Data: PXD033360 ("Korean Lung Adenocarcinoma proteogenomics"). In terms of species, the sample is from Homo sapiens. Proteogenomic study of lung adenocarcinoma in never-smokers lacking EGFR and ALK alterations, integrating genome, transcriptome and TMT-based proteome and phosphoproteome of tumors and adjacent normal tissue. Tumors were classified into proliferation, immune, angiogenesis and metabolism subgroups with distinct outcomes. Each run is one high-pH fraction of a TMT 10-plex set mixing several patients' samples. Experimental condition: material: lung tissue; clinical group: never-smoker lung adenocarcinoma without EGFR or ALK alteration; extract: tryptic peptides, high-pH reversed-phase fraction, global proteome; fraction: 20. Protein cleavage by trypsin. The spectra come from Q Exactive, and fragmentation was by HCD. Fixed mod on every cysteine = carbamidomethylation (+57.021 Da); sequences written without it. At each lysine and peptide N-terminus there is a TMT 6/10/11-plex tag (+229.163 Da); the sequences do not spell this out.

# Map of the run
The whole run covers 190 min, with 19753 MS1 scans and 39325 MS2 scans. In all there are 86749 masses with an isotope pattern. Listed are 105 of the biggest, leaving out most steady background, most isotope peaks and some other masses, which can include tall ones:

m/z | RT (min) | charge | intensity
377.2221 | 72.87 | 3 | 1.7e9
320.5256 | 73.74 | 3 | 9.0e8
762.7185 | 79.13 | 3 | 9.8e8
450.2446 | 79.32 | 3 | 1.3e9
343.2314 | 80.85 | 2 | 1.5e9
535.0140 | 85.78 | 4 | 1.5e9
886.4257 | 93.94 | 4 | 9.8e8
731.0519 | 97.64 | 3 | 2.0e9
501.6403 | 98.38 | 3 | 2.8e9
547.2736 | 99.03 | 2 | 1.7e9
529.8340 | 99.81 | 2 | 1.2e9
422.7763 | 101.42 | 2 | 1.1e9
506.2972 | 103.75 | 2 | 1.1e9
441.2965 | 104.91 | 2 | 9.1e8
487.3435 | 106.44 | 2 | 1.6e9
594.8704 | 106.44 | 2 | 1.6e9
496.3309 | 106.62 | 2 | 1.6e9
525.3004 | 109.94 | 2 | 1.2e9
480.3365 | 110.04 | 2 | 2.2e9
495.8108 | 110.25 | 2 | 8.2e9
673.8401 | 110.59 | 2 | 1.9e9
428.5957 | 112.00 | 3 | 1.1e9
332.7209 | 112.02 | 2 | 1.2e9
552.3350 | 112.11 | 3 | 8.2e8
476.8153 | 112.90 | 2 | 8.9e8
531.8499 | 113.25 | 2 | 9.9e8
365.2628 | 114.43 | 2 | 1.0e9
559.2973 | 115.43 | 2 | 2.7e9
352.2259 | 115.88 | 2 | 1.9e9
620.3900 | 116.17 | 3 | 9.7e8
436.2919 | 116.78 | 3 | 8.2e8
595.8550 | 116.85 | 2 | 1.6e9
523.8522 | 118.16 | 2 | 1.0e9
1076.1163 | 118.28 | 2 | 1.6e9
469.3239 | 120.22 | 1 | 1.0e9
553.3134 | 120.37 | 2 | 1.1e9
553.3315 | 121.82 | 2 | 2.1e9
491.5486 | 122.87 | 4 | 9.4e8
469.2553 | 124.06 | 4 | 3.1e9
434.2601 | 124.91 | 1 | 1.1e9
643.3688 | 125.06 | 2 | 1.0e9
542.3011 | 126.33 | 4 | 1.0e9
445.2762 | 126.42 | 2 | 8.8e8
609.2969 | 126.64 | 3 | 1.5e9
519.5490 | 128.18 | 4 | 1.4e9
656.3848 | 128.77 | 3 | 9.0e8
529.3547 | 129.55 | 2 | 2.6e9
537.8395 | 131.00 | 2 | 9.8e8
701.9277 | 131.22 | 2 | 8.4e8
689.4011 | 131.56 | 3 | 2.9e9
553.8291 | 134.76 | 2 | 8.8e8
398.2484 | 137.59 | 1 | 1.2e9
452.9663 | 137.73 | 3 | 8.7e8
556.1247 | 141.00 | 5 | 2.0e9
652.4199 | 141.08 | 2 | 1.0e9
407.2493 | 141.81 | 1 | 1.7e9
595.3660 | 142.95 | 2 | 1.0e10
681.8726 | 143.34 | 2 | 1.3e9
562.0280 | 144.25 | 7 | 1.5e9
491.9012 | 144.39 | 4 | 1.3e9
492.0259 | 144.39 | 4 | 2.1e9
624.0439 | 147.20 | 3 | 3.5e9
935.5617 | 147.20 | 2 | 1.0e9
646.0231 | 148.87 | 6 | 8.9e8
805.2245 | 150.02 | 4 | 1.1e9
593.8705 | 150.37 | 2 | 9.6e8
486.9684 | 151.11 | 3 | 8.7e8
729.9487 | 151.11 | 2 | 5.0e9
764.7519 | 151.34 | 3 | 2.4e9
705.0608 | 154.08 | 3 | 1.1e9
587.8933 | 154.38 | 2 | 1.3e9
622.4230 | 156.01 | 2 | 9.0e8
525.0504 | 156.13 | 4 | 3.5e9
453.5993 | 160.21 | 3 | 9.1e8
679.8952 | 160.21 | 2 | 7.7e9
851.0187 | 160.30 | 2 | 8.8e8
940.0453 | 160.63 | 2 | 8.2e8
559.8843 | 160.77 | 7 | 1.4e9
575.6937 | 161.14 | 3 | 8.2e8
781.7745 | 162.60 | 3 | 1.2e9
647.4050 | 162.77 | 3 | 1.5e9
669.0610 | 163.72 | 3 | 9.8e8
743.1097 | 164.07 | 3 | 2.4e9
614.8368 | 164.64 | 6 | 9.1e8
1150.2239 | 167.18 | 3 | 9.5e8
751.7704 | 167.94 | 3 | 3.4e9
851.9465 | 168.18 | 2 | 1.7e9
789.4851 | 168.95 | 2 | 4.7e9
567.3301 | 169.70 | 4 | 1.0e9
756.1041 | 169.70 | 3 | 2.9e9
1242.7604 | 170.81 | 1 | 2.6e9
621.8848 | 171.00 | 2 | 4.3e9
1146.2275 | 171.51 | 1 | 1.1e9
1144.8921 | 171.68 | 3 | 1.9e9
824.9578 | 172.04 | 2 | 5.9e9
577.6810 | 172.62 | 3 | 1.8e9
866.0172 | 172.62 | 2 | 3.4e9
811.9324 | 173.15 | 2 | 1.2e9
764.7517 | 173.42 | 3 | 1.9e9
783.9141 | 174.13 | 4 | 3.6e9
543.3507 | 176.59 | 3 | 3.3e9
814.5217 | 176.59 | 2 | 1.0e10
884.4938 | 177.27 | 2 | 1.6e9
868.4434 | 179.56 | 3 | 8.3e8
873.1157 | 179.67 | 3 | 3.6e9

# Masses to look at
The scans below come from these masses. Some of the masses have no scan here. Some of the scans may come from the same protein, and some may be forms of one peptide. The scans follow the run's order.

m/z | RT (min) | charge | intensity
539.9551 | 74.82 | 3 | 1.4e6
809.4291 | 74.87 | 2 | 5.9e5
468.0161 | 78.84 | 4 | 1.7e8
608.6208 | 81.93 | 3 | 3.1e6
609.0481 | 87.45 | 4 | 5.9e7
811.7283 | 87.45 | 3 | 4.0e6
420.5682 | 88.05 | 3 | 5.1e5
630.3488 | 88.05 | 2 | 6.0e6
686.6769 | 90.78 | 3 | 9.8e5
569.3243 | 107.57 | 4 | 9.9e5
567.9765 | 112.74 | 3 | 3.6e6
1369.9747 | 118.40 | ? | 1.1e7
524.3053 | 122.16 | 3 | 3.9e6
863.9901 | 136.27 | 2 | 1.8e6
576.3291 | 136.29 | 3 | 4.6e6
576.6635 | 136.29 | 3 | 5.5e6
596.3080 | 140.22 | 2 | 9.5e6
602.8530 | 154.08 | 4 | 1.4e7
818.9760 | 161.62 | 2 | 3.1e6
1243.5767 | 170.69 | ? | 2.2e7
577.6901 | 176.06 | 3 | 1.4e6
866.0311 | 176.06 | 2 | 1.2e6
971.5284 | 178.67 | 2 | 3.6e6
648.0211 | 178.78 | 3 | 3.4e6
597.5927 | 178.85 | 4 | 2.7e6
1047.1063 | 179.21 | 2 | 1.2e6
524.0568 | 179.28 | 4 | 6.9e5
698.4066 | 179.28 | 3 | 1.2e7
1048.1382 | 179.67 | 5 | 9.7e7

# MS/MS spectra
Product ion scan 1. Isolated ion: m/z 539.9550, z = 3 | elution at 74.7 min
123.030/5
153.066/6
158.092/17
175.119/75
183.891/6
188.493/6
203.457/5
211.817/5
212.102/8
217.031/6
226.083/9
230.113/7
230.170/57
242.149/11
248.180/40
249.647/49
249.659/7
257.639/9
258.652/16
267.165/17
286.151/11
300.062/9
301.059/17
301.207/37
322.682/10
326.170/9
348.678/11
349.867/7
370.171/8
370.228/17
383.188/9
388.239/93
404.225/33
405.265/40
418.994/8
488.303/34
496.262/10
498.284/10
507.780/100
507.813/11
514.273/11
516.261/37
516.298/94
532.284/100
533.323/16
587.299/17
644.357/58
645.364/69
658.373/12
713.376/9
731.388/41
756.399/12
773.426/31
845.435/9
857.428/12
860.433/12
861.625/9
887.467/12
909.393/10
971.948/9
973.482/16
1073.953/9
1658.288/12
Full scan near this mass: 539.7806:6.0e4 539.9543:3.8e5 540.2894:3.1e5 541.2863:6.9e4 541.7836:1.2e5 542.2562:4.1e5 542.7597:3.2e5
Marked peaks: y1-NH3 = 158.092, y1 = 175.119, int(QT-H2O) = 212.102, int(QT) = 230.113, intact tag = 230.170, int(QI) = 242.149, y4-H2O++ = 257.639, y2-NH3 = 286.151, b1 = 301.207, b2-H2O = 370.228, b2 = 388.239, y3 = 404.225, a3 = 488.303, b3-H2O = 498.284, y4-H2O = 514.273, b3 = 516.298, y4 = 532.284, b4 = 644.357, y5 = 645.364, b5-H2O = 713.376, b5 = 731.388, y6-NH3 = 756.399, y6 = 773.426, b6 = 845.435, y7 = 887.467, b7 = 973.482
Match: ASQQSNQIQTQR
Certainty: near certain, 99%
Source protein: CTD small phosphatase-like protein 2 (CTDSPL2, Q05D32)

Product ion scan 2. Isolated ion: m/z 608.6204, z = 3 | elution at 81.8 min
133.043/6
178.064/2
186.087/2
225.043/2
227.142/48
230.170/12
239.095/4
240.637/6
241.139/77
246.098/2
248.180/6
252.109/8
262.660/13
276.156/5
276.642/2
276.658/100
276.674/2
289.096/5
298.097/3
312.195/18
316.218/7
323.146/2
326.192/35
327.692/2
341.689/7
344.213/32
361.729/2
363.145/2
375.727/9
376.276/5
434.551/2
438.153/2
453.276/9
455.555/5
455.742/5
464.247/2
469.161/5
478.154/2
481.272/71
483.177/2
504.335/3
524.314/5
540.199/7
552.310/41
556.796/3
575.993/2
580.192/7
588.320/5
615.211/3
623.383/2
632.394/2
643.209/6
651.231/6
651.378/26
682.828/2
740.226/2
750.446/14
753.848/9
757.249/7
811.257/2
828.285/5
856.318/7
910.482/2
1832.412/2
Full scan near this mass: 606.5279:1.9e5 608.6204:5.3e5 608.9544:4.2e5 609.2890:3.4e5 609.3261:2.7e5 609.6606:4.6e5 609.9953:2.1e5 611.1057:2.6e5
Marked peaks: immonium C(cam) = 133.043, int(QG) = 186.087, intact tag = 230.170, b2++ = 241.139, int(HN) = 252.109, b3++ = 276.658, int(CQ) = 289.096, int(CH) = 298.097, a1 = 316.218, int(HNA) = 323.146, b4++ = 326.192, b1 = 344.213, b5++ = 375.727, a2 = 453.276, b6++ = 455.742, b2-NH3 = 464.247, int(GCHN) = 469.161, b2 = 481.272, int(QGCH) = 483.177, a3 = 524.314, b3 = 552.310, a4 = 623.383, b4 = 651.378, b5 = 750.446, b11++ = 753.848, b6 = 910.482
Match: NHAVVCQGCHNAID
Certainty: near certain, 99%
Source protein: Testin (TES, Q9UGI8)

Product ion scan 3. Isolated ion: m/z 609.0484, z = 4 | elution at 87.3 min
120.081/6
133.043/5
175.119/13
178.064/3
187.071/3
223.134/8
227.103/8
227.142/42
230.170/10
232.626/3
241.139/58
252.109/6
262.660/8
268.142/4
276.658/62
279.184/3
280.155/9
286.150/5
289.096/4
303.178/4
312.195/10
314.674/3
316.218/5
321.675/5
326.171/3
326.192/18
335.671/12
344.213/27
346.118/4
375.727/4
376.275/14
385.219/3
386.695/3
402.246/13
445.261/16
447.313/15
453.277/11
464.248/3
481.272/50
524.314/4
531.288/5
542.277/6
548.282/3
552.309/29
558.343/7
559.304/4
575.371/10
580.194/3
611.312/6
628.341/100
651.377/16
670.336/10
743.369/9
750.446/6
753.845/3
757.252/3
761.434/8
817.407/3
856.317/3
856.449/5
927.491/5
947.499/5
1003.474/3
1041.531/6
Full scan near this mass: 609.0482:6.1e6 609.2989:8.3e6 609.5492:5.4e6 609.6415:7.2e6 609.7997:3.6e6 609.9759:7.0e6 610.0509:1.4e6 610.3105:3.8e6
Compared with scan 2, this peptide measures about 609.33 Da heavier. Recurring here: scan 2's b2++, b3, b3++, b4, b4++, b5, b5++ and b11++.
Marked peaks: immonium C(cam) = 133.043, y1 = 175.119, int(PE) = 227.103, intact tag = 230.170, b2-NH3++ = 232.626, b2++ = 241.139, int(HN) = 252.109, b3-NH3++ = 268.142, b3++ = 276.658, y2-NH3 = 286.150, int(CQ) = 289.096, y2 = 303.178, y5++ = 314.674, a1 = 316.218, int(IDP) = 326.171, b4++ = 326.192, b1 = 344.213, int(CQG) = 346.118, b5++ = 375.727, y3-NH3 = 385.219, y3 = 402.246, a2 = 453.277, y8++ = 464.248, b2 = 481.272, a3 = 524.314, y4 = 531.288, b8++ = 548.282, b3 = 552.309, y5-NH3 = 611.312, y5 = 628.341, b4 = 651.377, y6 = 743.369, b5 = 750.446, b11++ = 753.845, y7 = 856.449, y8 = 927.491, y9 = 1041.531
Match: NHAVVCQGCHNAIDPEVQR
Certainty: near certain, 99%
Source protein: Testin (TES, Q9UGI8)

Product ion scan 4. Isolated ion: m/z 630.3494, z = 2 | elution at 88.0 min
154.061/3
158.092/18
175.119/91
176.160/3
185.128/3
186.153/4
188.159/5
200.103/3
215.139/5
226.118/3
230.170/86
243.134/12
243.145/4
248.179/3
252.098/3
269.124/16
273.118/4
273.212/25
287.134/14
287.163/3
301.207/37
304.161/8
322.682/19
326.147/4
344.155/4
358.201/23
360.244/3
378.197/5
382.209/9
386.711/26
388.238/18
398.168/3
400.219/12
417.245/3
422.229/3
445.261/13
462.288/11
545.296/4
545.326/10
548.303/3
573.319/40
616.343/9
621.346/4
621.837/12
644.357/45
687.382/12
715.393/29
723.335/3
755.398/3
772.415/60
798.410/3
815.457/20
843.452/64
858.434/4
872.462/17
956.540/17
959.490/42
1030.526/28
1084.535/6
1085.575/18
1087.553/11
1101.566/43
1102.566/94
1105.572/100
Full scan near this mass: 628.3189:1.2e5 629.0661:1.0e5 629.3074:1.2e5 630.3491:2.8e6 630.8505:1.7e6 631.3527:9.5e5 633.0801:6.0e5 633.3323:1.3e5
Marked peaks: y1-NH3 = 158.092, y1 = 175.119, int(AL) = 185.128, int(QA) = 200.103, int(LE-CO) = 215.139, intact tag = 230.170, int(LE) = 243.134, int(SGQ) = 273.118, a1 = 273.212, y2-NH3 = 287.134, b1 = 301.207, y2 = 304.161, int(SGQA) = 344.155, a2 = 360.244, b2 = 388.238, y3-NH3 = 400.219, y3 = 417.245, b3 = 445.261, a4 = 545.326, b4 = 573.319, y6 = 616.343, precursor-H2O++ = 621.346, precursor-NH3++ = 621.837, b5 = 644.357, y7 = 687.382, b6 = 715.393, b7 = 772.415, y8-NH3 = 798.410, a8 = 815.457, b8 = 843.452, y9 = 872.462, b9 = 956.540, y10 = 959.490, b10 = 1085.575
Match: ASGQAAGALER
Certainty: near certain, 99%
Source protein: Malonyl-CoA decarboxylase, mitochondrial (MLYCD, O95822)

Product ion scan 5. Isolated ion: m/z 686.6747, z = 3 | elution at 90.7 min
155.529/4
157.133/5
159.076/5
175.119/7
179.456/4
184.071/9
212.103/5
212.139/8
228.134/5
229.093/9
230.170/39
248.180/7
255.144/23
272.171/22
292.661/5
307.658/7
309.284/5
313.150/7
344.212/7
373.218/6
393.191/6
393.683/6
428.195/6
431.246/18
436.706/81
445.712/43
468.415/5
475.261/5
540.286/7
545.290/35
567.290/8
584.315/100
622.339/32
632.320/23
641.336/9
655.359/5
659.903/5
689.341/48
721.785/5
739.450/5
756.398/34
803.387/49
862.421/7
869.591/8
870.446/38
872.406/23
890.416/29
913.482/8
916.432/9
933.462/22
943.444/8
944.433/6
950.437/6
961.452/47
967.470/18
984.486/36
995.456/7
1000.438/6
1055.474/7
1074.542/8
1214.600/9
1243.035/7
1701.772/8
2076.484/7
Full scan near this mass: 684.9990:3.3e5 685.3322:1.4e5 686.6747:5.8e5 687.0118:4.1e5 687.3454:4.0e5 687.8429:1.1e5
Marked peaks: int(SA) = 159.076, y1 = 175.119, int(PN) = 212.103, int(LN) = 228.134, int(NN) = 229.093, intact tag = 230.170, y2-NH3 = 255.144, y2 = 272.171, y5++ = 292.661, int(TPN) = 313.150, b1 = 344.212, y3 = 373.218, b2 = 431.246, y10-H2O++ = 540.286, b3 = 545.290, y5-NH3 = 567.290, y5 = 584.315, b4 = 632.320, b5 = 689.341, y7 = 756.398, b6 = 803.387, a7 = 862.421, y8 = 870.446, b7-H2O = 872.406, b7 = 890.416, a8 = 933.462, b8-H2O = 943.444, b8-NH3 = 944.433, b8 = 961.452, y9 = 984.486, b9 = 1074.542
Match: NSNSGNSALNNATPNTPR
Certainty: near certain, 99%
Source protein: Myocardin-related transcription factor B (MRTFB, Q9ULH7)

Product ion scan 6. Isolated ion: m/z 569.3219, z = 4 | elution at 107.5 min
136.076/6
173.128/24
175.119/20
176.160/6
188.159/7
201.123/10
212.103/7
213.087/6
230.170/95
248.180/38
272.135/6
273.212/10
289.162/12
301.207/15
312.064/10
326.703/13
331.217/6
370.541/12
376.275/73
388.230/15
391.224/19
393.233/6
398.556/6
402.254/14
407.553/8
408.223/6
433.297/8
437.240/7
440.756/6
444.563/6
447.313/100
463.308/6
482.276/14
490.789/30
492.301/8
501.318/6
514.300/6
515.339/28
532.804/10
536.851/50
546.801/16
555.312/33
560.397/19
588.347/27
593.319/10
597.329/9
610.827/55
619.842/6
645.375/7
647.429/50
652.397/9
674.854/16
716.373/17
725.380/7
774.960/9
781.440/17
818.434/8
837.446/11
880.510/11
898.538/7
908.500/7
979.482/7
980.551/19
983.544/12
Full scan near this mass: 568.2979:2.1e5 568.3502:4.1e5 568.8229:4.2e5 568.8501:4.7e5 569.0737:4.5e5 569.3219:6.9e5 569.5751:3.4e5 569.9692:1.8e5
Marked peaks: intact tag = 230.170, b4++ = 326.703, b1 = 331.217, y1 = 376.275, b5++ = 391.224, b2 = 402.254, b6++ = 440.756, y2 = 447.313, b3 = 515.339, y3 = 560.397, y4 = 647.429, b4 = 652.397, b5 = 781.440, b6 = 880.510
Match: TAIHEVM[+15.9949]EQQTISIAK with an M+1 precursor
Certainty: near certain, 98%
Source protein: DNA replication licensing factor MCM7 (MCM7, P33993)

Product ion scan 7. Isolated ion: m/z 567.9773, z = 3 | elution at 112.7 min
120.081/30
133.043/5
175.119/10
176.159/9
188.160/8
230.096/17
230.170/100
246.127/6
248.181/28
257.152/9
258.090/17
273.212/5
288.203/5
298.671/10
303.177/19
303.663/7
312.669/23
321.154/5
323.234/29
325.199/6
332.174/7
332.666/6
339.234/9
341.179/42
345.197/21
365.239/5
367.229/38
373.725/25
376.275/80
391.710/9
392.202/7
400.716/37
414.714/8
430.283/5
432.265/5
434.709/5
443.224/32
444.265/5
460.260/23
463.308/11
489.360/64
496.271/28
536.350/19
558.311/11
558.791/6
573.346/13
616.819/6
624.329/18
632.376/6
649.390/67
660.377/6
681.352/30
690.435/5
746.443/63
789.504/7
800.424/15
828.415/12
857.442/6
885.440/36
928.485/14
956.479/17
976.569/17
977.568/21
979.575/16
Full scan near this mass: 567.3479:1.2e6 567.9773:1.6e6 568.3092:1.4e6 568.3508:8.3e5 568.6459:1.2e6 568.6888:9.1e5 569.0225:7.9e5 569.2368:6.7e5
Marked peaks: immonium F = 120.081, immonium C(cam) = 133.043, int(PC-CO) = 230.096, intact tag = 230.170, int(PC) = 258.090, b3-H2O++ = 303.663, b3++ = 312.669, y3++ = 325.199, b4-H2O++ = 332.174, b4-NH3++ = 332.666, a1 = 339.234, b4++ = 341.179, b1 = 367.229, y4++ = 373.725, y1 = 376.275, b5++ = 414.714, b6-NH3++ = 434.709, b6++ = 443.224, y2 = 489.360, b2 = 496.271, b3 = 624.329, y3 = 649.390, b4 = 681.352, y4 = 746.443, a5 = 800.424, b5 = 828.415, a6 = 857.442, b6 = 885.440, a7 = 928.485, b7 = 956.479
Match: HEQGFGAPCLK
Certainty: near certain, 99%
Source protein: Testin (TES, Q9UGI8)

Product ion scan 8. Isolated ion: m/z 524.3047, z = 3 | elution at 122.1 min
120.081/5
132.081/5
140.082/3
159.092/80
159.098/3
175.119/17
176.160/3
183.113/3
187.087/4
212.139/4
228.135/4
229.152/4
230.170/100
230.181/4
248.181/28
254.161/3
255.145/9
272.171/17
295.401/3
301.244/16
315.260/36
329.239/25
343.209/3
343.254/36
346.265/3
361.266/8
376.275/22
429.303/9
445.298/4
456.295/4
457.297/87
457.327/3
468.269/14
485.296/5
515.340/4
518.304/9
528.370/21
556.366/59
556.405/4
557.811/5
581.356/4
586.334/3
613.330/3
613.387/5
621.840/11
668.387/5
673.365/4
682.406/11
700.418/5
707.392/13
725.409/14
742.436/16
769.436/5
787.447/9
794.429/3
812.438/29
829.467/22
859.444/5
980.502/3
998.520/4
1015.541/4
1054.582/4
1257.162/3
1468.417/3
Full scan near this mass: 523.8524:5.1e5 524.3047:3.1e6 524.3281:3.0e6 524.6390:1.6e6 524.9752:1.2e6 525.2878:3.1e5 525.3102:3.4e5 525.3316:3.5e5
Marked peaks: immonium W = 159.092, y1 = 175.119, int(QV) = 228.135, intact tag = 230.170, y2-H2O = 254.161, y2-NH3 = 255.145, y2 = 272.171, a1 = 301.244, b1 = 329.239, y6++ = 343.209, a2 = 429.303, b2 = 457.297, y4-NH3 = 468.269, y4 = 485.296, precursor-H2O+++ = 518.304, a3 = 528.370, b3 = 556.366, y10++ = 557.811, y5-NH3 = 581.356, y11-NH3++ = 613.330, y11++ = 621.840, y6-NH3 = 668.387, b5 = 829.467, y9-NH3 = 998.520, y9 = 1015.541
Match: VQVWSGSLGRPR
Certainty: near certain, 99%
Source protein: Telomerase protein component 1 (TEP1, Q99973)

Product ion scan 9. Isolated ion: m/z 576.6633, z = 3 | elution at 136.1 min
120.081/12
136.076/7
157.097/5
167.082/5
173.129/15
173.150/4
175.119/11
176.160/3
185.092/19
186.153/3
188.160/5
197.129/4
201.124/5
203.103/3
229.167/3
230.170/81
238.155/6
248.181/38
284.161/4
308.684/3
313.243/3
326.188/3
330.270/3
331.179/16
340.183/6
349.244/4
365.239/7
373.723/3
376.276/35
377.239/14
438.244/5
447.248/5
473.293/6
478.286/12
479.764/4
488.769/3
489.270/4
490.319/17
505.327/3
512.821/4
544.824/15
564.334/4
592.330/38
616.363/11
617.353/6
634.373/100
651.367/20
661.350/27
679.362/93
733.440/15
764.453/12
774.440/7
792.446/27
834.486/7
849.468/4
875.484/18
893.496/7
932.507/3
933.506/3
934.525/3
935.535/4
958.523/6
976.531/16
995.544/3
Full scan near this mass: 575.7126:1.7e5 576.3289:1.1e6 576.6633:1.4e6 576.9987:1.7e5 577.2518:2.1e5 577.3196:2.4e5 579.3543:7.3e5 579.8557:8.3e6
Marked peaks: immonium F = 120.081, int(VG) = 157.097, int(SL-CO) = 173.129, int(TT-H2O) = 185.092, int(SL) = 201.124, int(TT) = 203.103, intact tag = 230.170, y4-H2O++ = 308.684, a1 = 349.244, y1 = 376.276, b1 = 377.239, y2-NH3 = 473.293, b2 = 478.286, y2 = 490.319, a3 = 564.334, b3 = 592.330, y4-H2O = 616.363, y4 = 634.373, a4 = 651.367, b4-H2O = 661.350, b4 = 679.362, y5 = 733.440, a5 = 764.453, b5-H2O = 774.440, b5 = 792.446, y6 = 834.486, b6-H2O = 875.484, b6 = 893.496, y7 = 935.535, b7-H2O = 976.531
Match: FTNSLTTVGSNK with an M+1 precursor
Certainty: near certain, 99%
Source protein: Protein NOXP20 (FAM114A1, Q8IWE2)

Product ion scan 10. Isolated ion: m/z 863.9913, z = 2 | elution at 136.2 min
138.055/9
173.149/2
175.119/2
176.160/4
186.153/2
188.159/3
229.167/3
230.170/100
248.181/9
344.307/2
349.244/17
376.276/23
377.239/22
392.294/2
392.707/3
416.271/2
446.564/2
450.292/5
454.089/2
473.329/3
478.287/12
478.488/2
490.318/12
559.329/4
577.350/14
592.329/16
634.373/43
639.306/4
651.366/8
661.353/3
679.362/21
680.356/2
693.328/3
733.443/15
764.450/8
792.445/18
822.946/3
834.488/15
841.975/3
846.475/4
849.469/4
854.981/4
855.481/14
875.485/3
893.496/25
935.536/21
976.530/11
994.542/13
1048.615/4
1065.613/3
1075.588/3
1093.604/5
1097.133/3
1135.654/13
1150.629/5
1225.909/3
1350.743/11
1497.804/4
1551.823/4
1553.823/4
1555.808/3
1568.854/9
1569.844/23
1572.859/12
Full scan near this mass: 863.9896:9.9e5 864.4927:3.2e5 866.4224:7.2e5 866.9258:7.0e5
Marked peaks: intact tag = 230.170, a1 = 349.244, y1 = 376.276, b1 = 377.239, a2 = 450.292, b2 = 478.287, y2 = 490.318, y9-H2O++ = 559.329, y3 = 577.350, b3 = 592.329, y4 = 634.373, a4 = 651.366, b4-H2O = 661.353, b4 = 679.362, y5 = 733.443, a5 = 764.450, b5 = 792.445, y6 = 834.488, precursor-H2O++ = 854.981, precursor-NH3++ = 855.481, b6-H2O = 875.485, b6 = 893.496, y7 = 935.536, b7-H2O = 976.530, b7 = 994.542, y8 = 1048.615, a8 = 1065.613, b8 = 1093.604, y9 = 1135.654, b9 = 1150.629, y11 = 1350.743
Match: FTNSLTTVGSNK
Certainty: near certain, 99%
Source protein: Protein NOXP20 (FAM114A1, Q8IWE2)

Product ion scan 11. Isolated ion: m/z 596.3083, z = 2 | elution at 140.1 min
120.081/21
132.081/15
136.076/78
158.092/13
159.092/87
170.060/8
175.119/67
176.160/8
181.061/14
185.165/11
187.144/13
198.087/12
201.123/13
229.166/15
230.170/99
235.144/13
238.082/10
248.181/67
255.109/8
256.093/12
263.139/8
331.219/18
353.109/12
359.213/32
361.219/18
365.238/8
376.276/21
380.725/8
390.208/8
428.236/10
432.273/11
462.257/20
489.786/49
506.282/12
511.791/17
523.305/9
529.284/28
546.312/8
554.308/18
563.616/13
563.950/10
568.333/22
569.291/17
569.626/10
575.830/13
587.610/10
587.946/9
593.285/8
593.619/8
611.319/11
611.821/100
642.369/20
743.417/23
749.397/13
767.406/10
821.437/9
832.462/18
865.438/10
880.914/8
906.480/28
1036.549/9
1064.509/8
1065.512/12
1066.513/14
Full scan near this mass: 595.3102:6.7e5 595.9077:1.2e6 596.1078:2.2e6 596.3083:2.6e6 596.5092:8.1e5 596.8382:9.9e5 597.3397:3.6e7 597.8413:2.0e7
Marked peaks: none
Match: no peptide assigned

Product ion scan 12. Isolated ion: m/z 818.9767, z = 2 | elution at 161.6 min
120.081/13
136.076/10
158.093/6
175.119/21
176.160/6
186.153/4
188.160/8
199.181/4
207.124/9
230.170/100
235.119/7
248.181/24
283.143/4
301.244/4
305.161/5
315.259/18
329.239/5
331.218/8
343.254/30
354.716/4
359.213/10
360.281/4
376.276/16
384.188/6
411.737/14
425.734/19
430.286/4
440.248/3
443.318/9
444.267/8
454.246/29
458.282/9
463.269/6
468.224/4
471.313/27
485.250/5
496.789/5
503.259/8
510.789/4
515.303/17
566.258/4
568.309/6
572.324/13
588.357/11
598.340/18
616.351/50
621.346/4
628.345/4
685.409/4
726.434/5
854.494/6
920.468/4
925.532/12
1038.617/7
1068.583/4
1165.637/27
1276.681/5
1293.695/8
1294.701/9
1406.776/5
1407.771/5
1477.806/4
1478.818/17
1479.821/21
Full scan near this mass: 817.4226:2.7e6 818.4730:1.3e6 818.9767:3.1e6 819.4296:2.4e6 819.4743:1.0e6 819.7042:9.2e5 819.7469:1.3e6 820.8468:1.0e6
Marked peaks: immonium F = 120.081, immonium Y = 136.076, y1-NH3 = 158.093, y1 = 175.119, intact tag = 230.170, y2-NH3 = 305.161, a1 = 315.259, b1 = 343.254, int(QPSA) = 384.188, a2 = 443.318, y3-NH3 = 468.224, b2 = 471.313, y3 = 485.250, int(PSAQAL) = 568.309, y4 = 598.340, b5 = 726.434, b6 = 854.494, b7 = 925.532, b8 = 1038.617, y9 = 1068.583, y10 = 1165.637, y11-NH3 = 1276.681, y11 = 1293.695, y11 13C = 1294.701
Match: LQPSAQALIYFR with an M+1 precursor
Certainty: near certain, 99%
Source protein: Telomerase protein component 1 (TEP1, Q99973)

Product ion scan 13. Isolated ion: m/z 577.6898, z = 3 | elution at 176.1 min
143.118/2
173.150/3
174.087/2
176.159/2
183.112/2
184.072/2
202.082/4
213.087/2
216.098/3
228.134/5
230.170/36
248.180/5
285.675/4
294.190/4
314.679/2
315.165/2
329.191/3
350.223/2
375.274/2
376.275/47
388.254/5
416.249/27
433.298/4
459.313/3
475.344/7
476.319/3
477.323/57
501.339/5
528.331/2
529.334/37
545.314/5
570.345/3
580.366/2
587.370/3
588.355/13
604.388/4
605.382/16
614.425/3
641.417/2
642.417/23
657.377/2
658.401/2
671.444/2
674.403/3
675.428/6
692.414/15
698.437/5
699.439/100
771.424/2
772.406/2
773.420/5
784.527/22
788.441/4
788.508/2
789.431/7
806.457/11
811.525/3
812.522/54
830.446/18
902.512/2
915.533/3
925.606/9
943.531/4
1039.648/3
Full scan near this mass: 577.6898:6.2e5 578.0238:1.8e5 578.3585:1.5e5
Marked peaks: int(NS-CO) = 174.087, int(NS-H2O) = 184.072, int(NS) = 202.082, int(SQ) = 216.098, int(LN) = 228.134, intact tag = 230.170, y3-H2O++ = 294.190, int(LNS) = 315.165, y1 = 376.275, a1 = 388.254, b1 = 416.249, y2-H2O = 459.313, y2 = 477.323, a2 = 501.339, b2 = 529.334, y3-H2O = 587.370, y3-NH3 = 588.355, y3 = 605.382, a3 = 614.425, b3 = 642.417, a4 = 671.444, y4-H2O = 674.403, y4 = 692.414, b4 = 699.439, a5 = 784.527, y5-H2O = 788.441, y5-NH3 = 789.431, y5 = 806.457, b5 = 812.522, y6-NH3 = 902.512, b6 = 925.606, b7 = 1039.648
Match: WLLGLLNSQTK
Certainty: near certain, 99%
Source protein: Malonyl-CoA decarboxylase, mitochondrial (MLYCD, O95822)

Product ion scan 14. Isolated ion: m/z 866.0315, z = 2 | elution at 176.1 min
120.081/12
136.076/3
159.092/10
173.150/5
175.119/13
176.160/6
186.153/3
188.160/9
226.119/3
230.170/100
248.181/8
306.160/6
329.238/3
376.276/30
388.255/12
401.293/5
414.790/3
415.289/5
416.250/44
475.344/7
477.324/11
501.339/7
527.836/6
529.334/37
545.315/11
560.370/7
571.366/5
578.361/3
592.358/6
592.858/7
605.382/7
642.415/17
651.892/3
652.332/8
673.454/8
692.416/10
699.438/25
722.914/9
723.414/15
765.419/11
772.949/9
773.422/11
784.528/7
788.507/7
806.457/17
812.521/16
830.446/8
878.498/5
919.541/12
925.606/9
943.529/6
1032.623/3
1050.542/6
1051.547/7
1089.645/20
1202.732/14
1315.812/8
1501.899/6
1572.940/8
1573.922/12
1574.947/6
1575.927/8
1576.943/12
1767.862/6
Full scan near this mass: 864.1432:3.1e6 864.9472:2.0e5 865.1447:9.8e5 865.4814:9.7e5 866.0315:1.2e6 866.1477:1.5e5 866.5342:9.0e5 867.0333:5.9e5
Same neutral mass as scan 13, in a different charge state and at about the same time. Recurring here: scan 13's b4, b5, b6, y1, y2, y3, y4 and y5.
Marked peaks: immonium W = 159.092, intact tag = 230.170, y1 = 376.276, a1 = 388.255, b1 = 416.250, y2 = 477.324, a2 = 501.339, b2 = 529.334, y9-H2O++ = 592.858, y3 = 605.382, b3 = 642.415, y4 = 692.416, b4 = 699.438, a5 = 784.528, y5 = 806.457, b5 = 812.521, y6 = 919.541, b6 = 925.606, y7 = 1032.623, y8 = 1089.645, y9 = 1202.732, y10 = 1315.812
Match: WLLGLLNSQTK
Certainty: near certain, 99%
Source protein: Malonyl-CoA decarboxylase, mitochondrial (MLYCD, O95822)

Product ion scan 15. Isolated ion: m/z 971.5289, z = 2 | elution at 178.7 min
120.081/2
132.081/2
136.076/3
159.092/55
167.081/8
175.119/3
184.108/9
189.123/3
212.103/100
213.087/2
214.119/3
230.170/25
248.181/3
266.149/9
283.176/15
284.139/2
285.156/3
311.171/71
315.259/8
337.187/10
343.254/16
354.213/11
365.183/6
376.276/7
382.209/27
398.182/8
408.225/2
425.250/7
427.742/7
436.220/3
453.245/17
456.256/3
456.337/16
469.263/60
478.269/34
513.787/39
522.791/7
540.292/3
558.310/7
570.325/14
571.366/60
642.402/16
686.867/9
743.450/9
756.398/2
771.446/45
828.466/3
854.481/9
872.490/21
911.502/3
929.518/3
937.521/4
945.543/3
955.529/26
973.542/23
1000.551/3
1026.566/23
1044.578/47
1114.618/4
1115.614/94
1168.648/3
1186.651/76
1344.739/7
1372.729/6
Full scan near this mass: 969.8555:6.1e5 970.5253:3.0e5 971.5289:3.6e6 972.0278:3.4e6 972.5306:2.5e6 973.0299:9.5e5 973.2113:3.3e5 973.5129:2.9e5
Marked peaks: immonium W = 159.092, int(PN-CO) = 184.108, y2 = 189.123, int(PN) = 212.103, int(NV) = 214.119, intact tag = 230.170, int(WP) = 284.139, int(NVA) = 285.156, int(PNV) = 311.171, a1 = 315.259, b1 = 343.254, int(PNVA) = 382.209, int(WPN) = 398.182, int(PNVAA) = 453.245, b2 = 456.337, y6 = 570.325, b3 = 571.366, b4 = 642.402, a5 = 743.450, y7 = 756.398, b5 = 771.446, b6-H2O = 854.481, b6 = 872.490, a7 = 945.543, b7-H2O = 955.529, b7 = 973.542, b8-H2O = 1026.566, b8 = 1044.578, b9 = 1115.614, b10-H2O = 1168.648, b10 = 1186.651, a11 = 1344.739, b11 = 1372.729
Match: LIDAETTAAAWPNVAAV
Certainty: near certain, 99%
Source protein: Triokinase/FMN cyclase (TKFC, Q3LXA3)

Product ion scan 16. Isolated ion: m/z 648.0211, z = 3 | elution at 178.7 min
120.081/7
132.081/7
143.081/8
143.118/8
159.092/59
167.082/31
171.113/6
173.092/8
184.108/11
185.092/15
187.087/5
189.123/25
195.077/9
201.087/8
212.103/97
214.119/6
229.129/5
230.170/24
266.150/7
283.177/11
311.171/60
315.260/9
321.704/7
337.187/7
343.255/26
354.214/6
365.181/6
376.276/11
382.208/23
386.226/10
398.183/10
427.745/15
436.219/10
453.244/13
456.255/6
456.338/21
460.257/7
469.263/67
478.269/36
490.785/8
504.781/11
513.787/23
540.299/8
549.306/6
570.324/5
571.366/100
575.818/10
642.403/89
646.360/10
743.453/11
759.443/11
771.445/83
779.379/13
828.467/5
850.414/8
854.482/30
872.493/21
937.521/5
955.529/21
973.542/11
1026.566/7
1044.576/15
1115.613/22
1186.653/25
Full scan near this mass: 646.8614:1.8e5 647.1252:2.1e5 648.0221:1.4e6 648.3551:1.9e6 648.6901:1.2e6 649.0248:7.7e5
Same neutral mass as scan 15, in a different charge state and at about the same time. The peaks in common include scan 15's b5, b6, b7, b8, b9, b10, y2 and y6.
Marked peaks: int(AA) = 143.081, immonium W = 159.092, y2-H2O = 171.113, int(TA) = 173.092, int(PN-CO) = 184.108, y2 = 189.123, int(AE) = 201.087, int(PN) = 212.103, int(NV) = 214.119, intact tag = 230.170, int(PNV) = 311.171, a1 = 315.260, b1 = 343.255, int(PNVA) = 382.208, int(WPN) = 398.183, int(PNVAA) = 453.244, b2 = 456.338, y6 = 570.324, b3 = 571.366, b4 = 642.403, a5 = 743.453, b5 = 771.445, b6-H2O = 854.482, b6 = 872.493, b7-H2O = 955.529, b7 = 973.542, b8-H2O = 1026.566, b8 = 1044.576, b9 = 1115.613, b10 = 1186.653
Match: LIDAETTAAAWPNVAAV
Certainty: near certain, 99%
Source protein: Triokinase/FMN cyclase (TKFC, Q3LXA3)

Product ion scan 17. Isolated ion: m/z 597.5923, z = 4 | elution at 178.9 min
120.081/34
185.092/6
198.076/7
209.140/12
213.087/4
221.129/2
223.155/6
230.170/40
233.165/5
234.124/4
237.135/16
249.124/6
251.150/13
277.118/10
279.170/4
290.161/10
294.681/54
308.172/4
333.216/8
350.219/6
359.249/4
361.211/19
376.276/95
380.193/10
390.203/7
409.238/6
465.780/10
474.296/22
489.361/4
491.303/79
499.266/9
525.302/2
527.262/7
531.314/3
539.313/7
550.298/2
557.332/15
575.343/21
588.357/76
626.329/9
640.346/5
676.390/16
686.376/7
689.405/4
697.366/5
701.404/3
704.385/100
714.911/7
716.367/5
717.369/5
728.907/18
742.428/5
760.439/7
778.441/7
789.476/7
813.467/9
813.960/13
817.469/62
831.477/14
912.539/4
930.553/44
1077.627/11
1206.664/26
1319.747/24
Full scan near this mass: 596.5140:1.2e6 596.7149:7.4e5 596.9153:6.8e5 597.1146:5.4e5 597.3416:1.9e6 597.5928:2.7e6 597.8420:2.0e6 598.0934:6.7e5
Marked peaks: immonium F = 120.081, int(PD-CO) = 185.092, int(HV-CO) = 209.140, int(PD) = 213.087, int(LH-CO) = 223.155, intact tag = 230.170, int(HV) = 237.135, int(FE-CO) = 249.124, int(LH) = 251.150, int(FE) = 277.118, y3++ = 294.681, int(HVA) = 308.172, a1 = 333.216, int(LHV) = 350.219, y1-NH3 = 359.249, b1 = 361.211, y1 = 376.276, int(ELH) = 380.193, int(LFE) = 390.203, y7++ = 465.780, b2 = 474.296, y2 = 491.303, y8-H2O++ = 525.302, int(FELH) = 527.262, b3-H2O = 557.332, b3 = 575.343, y3 = 588.357, a4 = 676.390, b4-H2O = 686.376, y4 = 689.405, b4 = 704.385, b10++ = 728.907, y5-H2O = 742.428, y5 = 760.439, b11++ = 778.441, a5 = 789.476, y6-H2O = 813.467, b12++ = 813.960, b5 = 817.469, y6 = 831.477, b6-H2O = 912.539, b6 = 930.553, b7 = 1077.627, b8 = 1206.664, b9 = 1319.747
Match: MLTELLFELHVAATPDK with an M+1 precursor
Certainty: near certain, 99%
Source protein: Protein NOXP20 (FAM114A1, Q8IWE2)

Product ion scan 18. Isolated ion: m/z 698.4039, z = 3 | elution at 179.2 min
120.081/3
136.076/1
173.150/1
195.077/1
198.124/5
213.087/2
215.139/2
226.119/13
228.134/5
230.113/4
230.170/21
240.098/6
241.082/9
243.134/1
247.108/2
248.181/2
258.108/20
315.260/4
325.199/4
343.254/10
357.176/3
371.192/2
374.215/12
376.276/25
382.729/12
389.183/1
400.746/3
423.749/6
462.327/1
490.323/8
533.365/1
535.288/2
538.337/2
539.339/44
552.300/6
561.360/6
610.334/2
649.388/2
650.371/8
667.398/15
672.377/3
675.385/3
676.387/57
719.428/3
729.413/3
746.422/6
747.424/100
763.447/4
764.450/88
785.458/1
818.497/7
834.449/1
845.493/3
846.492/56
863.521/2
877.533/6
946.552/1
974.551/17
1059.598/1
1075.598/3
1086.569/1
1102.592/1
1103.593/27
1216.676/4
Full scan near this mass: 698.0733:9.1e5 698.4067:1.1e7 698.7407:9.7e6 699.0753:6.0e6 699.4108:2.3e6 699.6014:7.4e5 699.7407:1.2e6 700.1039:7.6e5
Marked peaks: immonium F = 120.081, immonium Y = 136.076, int(PQ-CO) = 198.124, int(EL-CO) = 215.139, int(PQ) = 226.119, int(VQ) = 228.134, int(QE-CO) = 230.113, intact tag = 230.170, int(QE-H2O) = 240.098, int(EL) = 243.134, int(QE) = 258.108, a1 = 315.260, b1 = 343.254, int(VQE) = 357.176, int(QEL) = 371.192, y4-NH3++ = 374.215, y1 = 376.276, y4++ = 382.729, int(PQY) = 389.183, a2 = 462.327, b2 = 490.323, a3 = 533.365, y2 = 539.339, b3 = 561.360, y3-H2O = 649.388, y3-NH3 = 650.371, y3 = 667.398, b4 = 676.387, a5 = 719.428, b5-H2O = 729.413, b5 = 747.424, y4 = 764.450, a6 = 818.497, b6 = 846.492, y5 = 877.533, a7 = 946.552, b7 = 974.551, a8 = 1075.598, b8-NH3 = 1086.569, b8 = 1103.593, b9 = 1216.676
Match: LFADAVQELLPQYK
Certainty: near certain, 99%
Source protein: DNA replication licensing factor MCM7 (MCM7, P33993)

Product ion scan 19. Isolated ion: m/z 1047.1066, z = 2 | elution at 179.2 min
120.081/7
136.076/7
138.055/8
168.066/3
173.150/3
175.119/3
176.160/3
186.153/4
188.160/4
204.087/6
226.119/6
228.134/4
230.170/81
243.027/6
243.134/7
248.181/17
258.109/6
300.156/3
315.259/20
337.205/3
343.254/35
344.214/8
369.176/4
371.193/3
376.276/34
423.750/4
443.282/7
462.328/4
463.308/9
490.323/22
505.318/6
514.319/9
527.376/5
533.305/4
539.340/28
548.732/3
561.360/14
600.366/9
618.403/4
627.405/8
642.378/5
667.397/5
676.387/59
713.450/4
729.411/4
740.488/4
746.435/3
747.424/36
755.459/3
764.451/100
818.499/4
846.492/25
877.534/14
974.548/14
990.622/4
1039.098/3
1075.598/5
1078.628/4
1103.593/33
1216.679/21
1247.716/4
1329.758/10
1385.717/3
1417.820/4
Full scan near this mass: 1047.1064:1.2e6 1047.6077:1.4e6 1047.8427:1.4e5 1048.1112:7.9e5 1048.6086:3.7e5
Same neutral mass as scan 18, in a different charge state and at about the same time. Recurring here: scan 18's b7, b8, b9, y1, y2, y3, y4 and y5.
Marked peaks: immonium F = 120.081, immonium Y = 136.076, int(PQ) = 226.119, int(VQ) = 228.134, intact tag = 230.170, int(EL) = 243.134, int(QE) = 258.109, a1 = 315.259, b1 = 343.254, int(QEL) = 371.193, y1 = 376.276, a2 = 462.328, b2 = 490.323, y2 = 539.340, b3 = 561.360, y3 = 667.397, b4 = 676.387, b5-H2O = 729.411, y4-H2O = 746.435, b5 = 747.424, y4 = 764.451, a6 = 818.499, b6 = 846.492, y5 = 877.534, b7 = 974.548, y6 = 990.622, a8 = 1075.598, b8 = 1103.593, b9 = 1216.679, y8 = 1247.716, b10 = 1329.758, y10 = 1417.820
Match: LFADAVQELLPQYK
Certainty: near certain, 99%
Source protein: DNA replication licensing factor MCM7 (MCM7, P33993)

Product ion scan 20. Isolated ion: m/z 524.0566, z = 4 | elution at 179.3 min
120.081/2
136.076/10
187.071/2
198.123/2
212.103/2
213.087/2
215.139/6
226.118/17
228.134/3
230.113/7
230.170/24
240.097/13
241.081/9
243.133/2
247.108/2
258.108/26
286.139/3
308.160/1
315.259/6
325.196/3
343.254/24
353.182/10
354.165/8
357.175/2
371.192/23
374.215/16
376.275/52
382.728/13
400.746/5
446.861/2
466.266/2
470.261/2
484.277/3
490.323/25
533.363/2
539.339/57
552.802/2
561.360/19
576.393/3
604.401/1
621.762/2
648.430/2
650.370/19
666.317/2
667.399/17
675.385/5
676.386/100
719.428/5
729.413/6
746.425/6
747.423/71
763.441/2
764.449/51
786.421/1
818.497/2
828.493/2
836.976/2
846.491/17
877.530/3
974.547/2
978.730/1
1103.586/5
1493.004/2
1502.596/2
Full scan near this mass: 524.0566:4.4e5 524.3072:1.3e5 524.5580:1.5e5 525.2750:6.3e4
Same neutral mass as scan 19, in a different charge state and at about the same time. Recurring here: scan 19's b6, b7, b8, y1, y2, y3, y4 and y5.
Marked peaks: immonium F = 120.081, immonium Y = 136.076, int(AD) = 187.071, int(PQ-CO) = 198.123, int(EL-CO) = 215.139, int(PQ) = 226.118, int(VQ) = 228.134, int(QE-CO) = 230.113, intact tag = 230.170, int(QE-H2O) = 240.097, int(EL) = 243.133, int(QE) = 258.108, int(DAV) = 286.139, a1 = 315.259, b1 = 343.254, int(QEL-H2O) = 353.182, int(VQE) = 357.175, int(QEL) = 371.192, y4-NH3++ = 374.215, y1 = 376.275, y4++ = 382.728, int(VQEL) = 470.261, int(QELL) = 484.277, b2 = 490.323, a3 = 533.363, y2 = 539.339, b3 = 561.360, y3-NH3 = 650.370, y3 = 667.399, b4 = 676.386, a5 = 719.428, b5-H2O = 729.413, b5 = 747.423, y4 = 764.449, a6 = 818.497, b6 = 846.491, y5 = 877.530, b7 = 974.547, b8 = 1103.586
Match: LFADAVQELLPQYK
Certainty: near certain, 99%
Source protein: DNA replication licensing factor MCM7 (MCM7, P33993)

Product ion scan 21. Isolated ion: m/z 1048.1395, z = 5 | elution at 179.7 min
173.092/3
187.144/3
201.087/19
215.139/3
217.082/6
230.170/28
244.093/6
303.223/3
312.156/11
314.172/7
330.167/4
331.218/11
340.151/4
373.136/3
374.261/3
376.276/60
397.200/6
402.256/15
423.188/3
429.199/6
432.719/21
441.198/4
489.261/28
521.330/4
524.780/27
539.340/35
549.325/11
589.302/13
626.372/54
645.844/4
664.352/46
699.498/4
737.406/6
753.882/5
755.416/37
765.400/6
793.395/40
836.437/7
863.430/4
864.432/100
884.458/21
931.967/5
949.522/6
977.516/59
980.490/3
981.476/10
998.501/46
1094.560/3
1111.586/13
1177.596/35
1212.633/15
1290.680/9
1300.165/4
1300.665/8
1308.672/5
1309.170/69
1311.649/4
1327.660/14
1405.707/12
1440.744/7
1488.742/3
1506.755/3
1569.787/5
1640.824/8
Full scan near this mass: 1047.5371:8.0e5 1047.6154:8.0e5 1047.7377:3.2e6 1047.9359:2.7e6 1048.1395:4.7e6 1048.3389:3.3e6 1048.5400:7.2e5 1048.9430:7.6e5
Marked peaks: none
Match: unidentified

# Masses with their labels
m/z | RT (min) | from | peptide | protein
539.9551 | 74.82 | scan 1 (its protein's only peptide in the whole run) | ASQQSNQIQTQR | CTDSPL2 (rests on one peptide)
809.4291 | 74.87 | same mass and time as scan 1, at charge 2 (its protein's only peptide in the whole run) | ASQQSNQIQTQR | CTDSPL2 (rests on one peptide)
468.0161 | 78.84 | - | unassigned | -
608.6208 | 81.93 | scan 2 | NHAVVCQGCHNAID | TES
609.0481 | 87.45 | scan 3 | NHAVVCQGCHNAIDPEVQR | TES
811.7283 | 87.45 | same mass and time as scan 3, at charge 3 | NHAVVCQGCHNAIDPEVQR | TES
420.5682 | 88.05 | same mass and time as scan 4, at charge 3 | ASGQAAGALER | MLYCD
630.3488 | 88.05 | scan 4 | ASGQAAGALER | MLYCD
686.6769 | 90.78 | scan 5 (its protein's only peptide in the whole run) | NSNSGNSALNNATPNTPR | MRTFB (rests on one peptide)
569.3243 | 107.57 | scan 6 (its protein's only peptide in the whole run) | TAIHEVM[+15.9949]EQQTISIAK with an M+1 precursor | MCM7 (rests on one peptide)
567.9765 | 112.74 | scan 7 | HEQGFGAPCLK | TES
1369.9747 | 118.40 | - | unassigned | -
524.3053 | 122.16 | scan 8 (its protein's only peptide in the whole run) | VQVWSGSLGRPR | TEP1 (rests on one peptide)
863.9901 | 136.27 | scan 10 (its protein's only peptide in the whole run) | FTNSLTTVGSNK | FAM114A1 (rests on one peptide)
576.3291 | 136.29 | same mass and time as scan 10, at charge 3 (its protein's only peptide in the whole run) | FTNSLTTVGSNK | FAM114A1 (rests on one peptide)
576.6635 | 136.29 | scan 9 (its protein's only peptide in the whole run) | FTNSLTTVGSNK with an M+1 precursor | FAM114A1 (rests on one peptide)
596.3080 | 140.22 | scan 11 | unassigned | -
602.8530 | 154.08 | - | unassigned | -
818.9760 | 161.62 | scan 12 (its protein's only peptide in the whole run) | LQPSAQALIYFR with an M+1 precursor | TEP1 (rests on one peptide)
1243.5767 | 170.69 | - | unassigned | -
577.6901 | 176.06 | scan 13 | WLLGLLNSQTK | MLYCD
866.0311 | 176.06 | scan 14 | WLLGLLNSQTK | MLYCD
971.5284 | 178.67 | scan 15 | LIDAETTAAAWPNVAAV | TKFC
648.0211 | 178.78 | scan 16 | LIDAETTAAAWPNVAAV | TKFC
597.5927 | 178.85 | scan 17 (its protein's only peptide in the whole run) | MLTELLFELHVAATPDK with an M+1 precursor | FAM114A1 (rests on one peptide)
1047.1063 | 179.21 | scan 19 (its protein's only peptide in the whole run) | LFADAVQELLPQYK | MCM7 (rests on one peptide)
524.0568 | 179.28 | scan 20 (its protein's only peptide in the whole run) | LFADAVQELLPQYK | MCM7 (rests on one peptide)
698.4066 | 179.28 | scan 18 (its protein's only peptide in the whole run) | LFADAVQELLPQYK | MCM7 (rests on one peptide)
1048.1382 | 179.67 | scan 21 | unassigned | -

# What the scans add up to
- Scans 2, 3 and 7: 3 peptides of Testin (TES, Q9UGI8). These scans cover residues 14-24 and 356-374 of its 421 residues.
- Scans 4, 13 and 14: 2 peptides of Malonyl-CoA decarboxylase, mitochondrial (MLYCD, O95822). These scans cover residues 28-38 and 337-347 of its 493 residues.
- Scans 6, 18, 19 and 20: 2 peptides of DNA replication licensing factor MCM7 (MCM7, P33993). These scans cover residues 76-89 and 456-471 of its 719 residues.
- Scans 8 and 12: 2 peptides of Telomerase protein component 1 (TEP1, Q99973). These scans cover residues 1019-1030 and 1908-1919 of its 2627 residues.
- Scans 9, 10 and 17: 2 peptides of Protein NOXP20 (FAM114A1, Q8IWE2). These scans cover residues 368-384 and 504-515 of its 563 residues.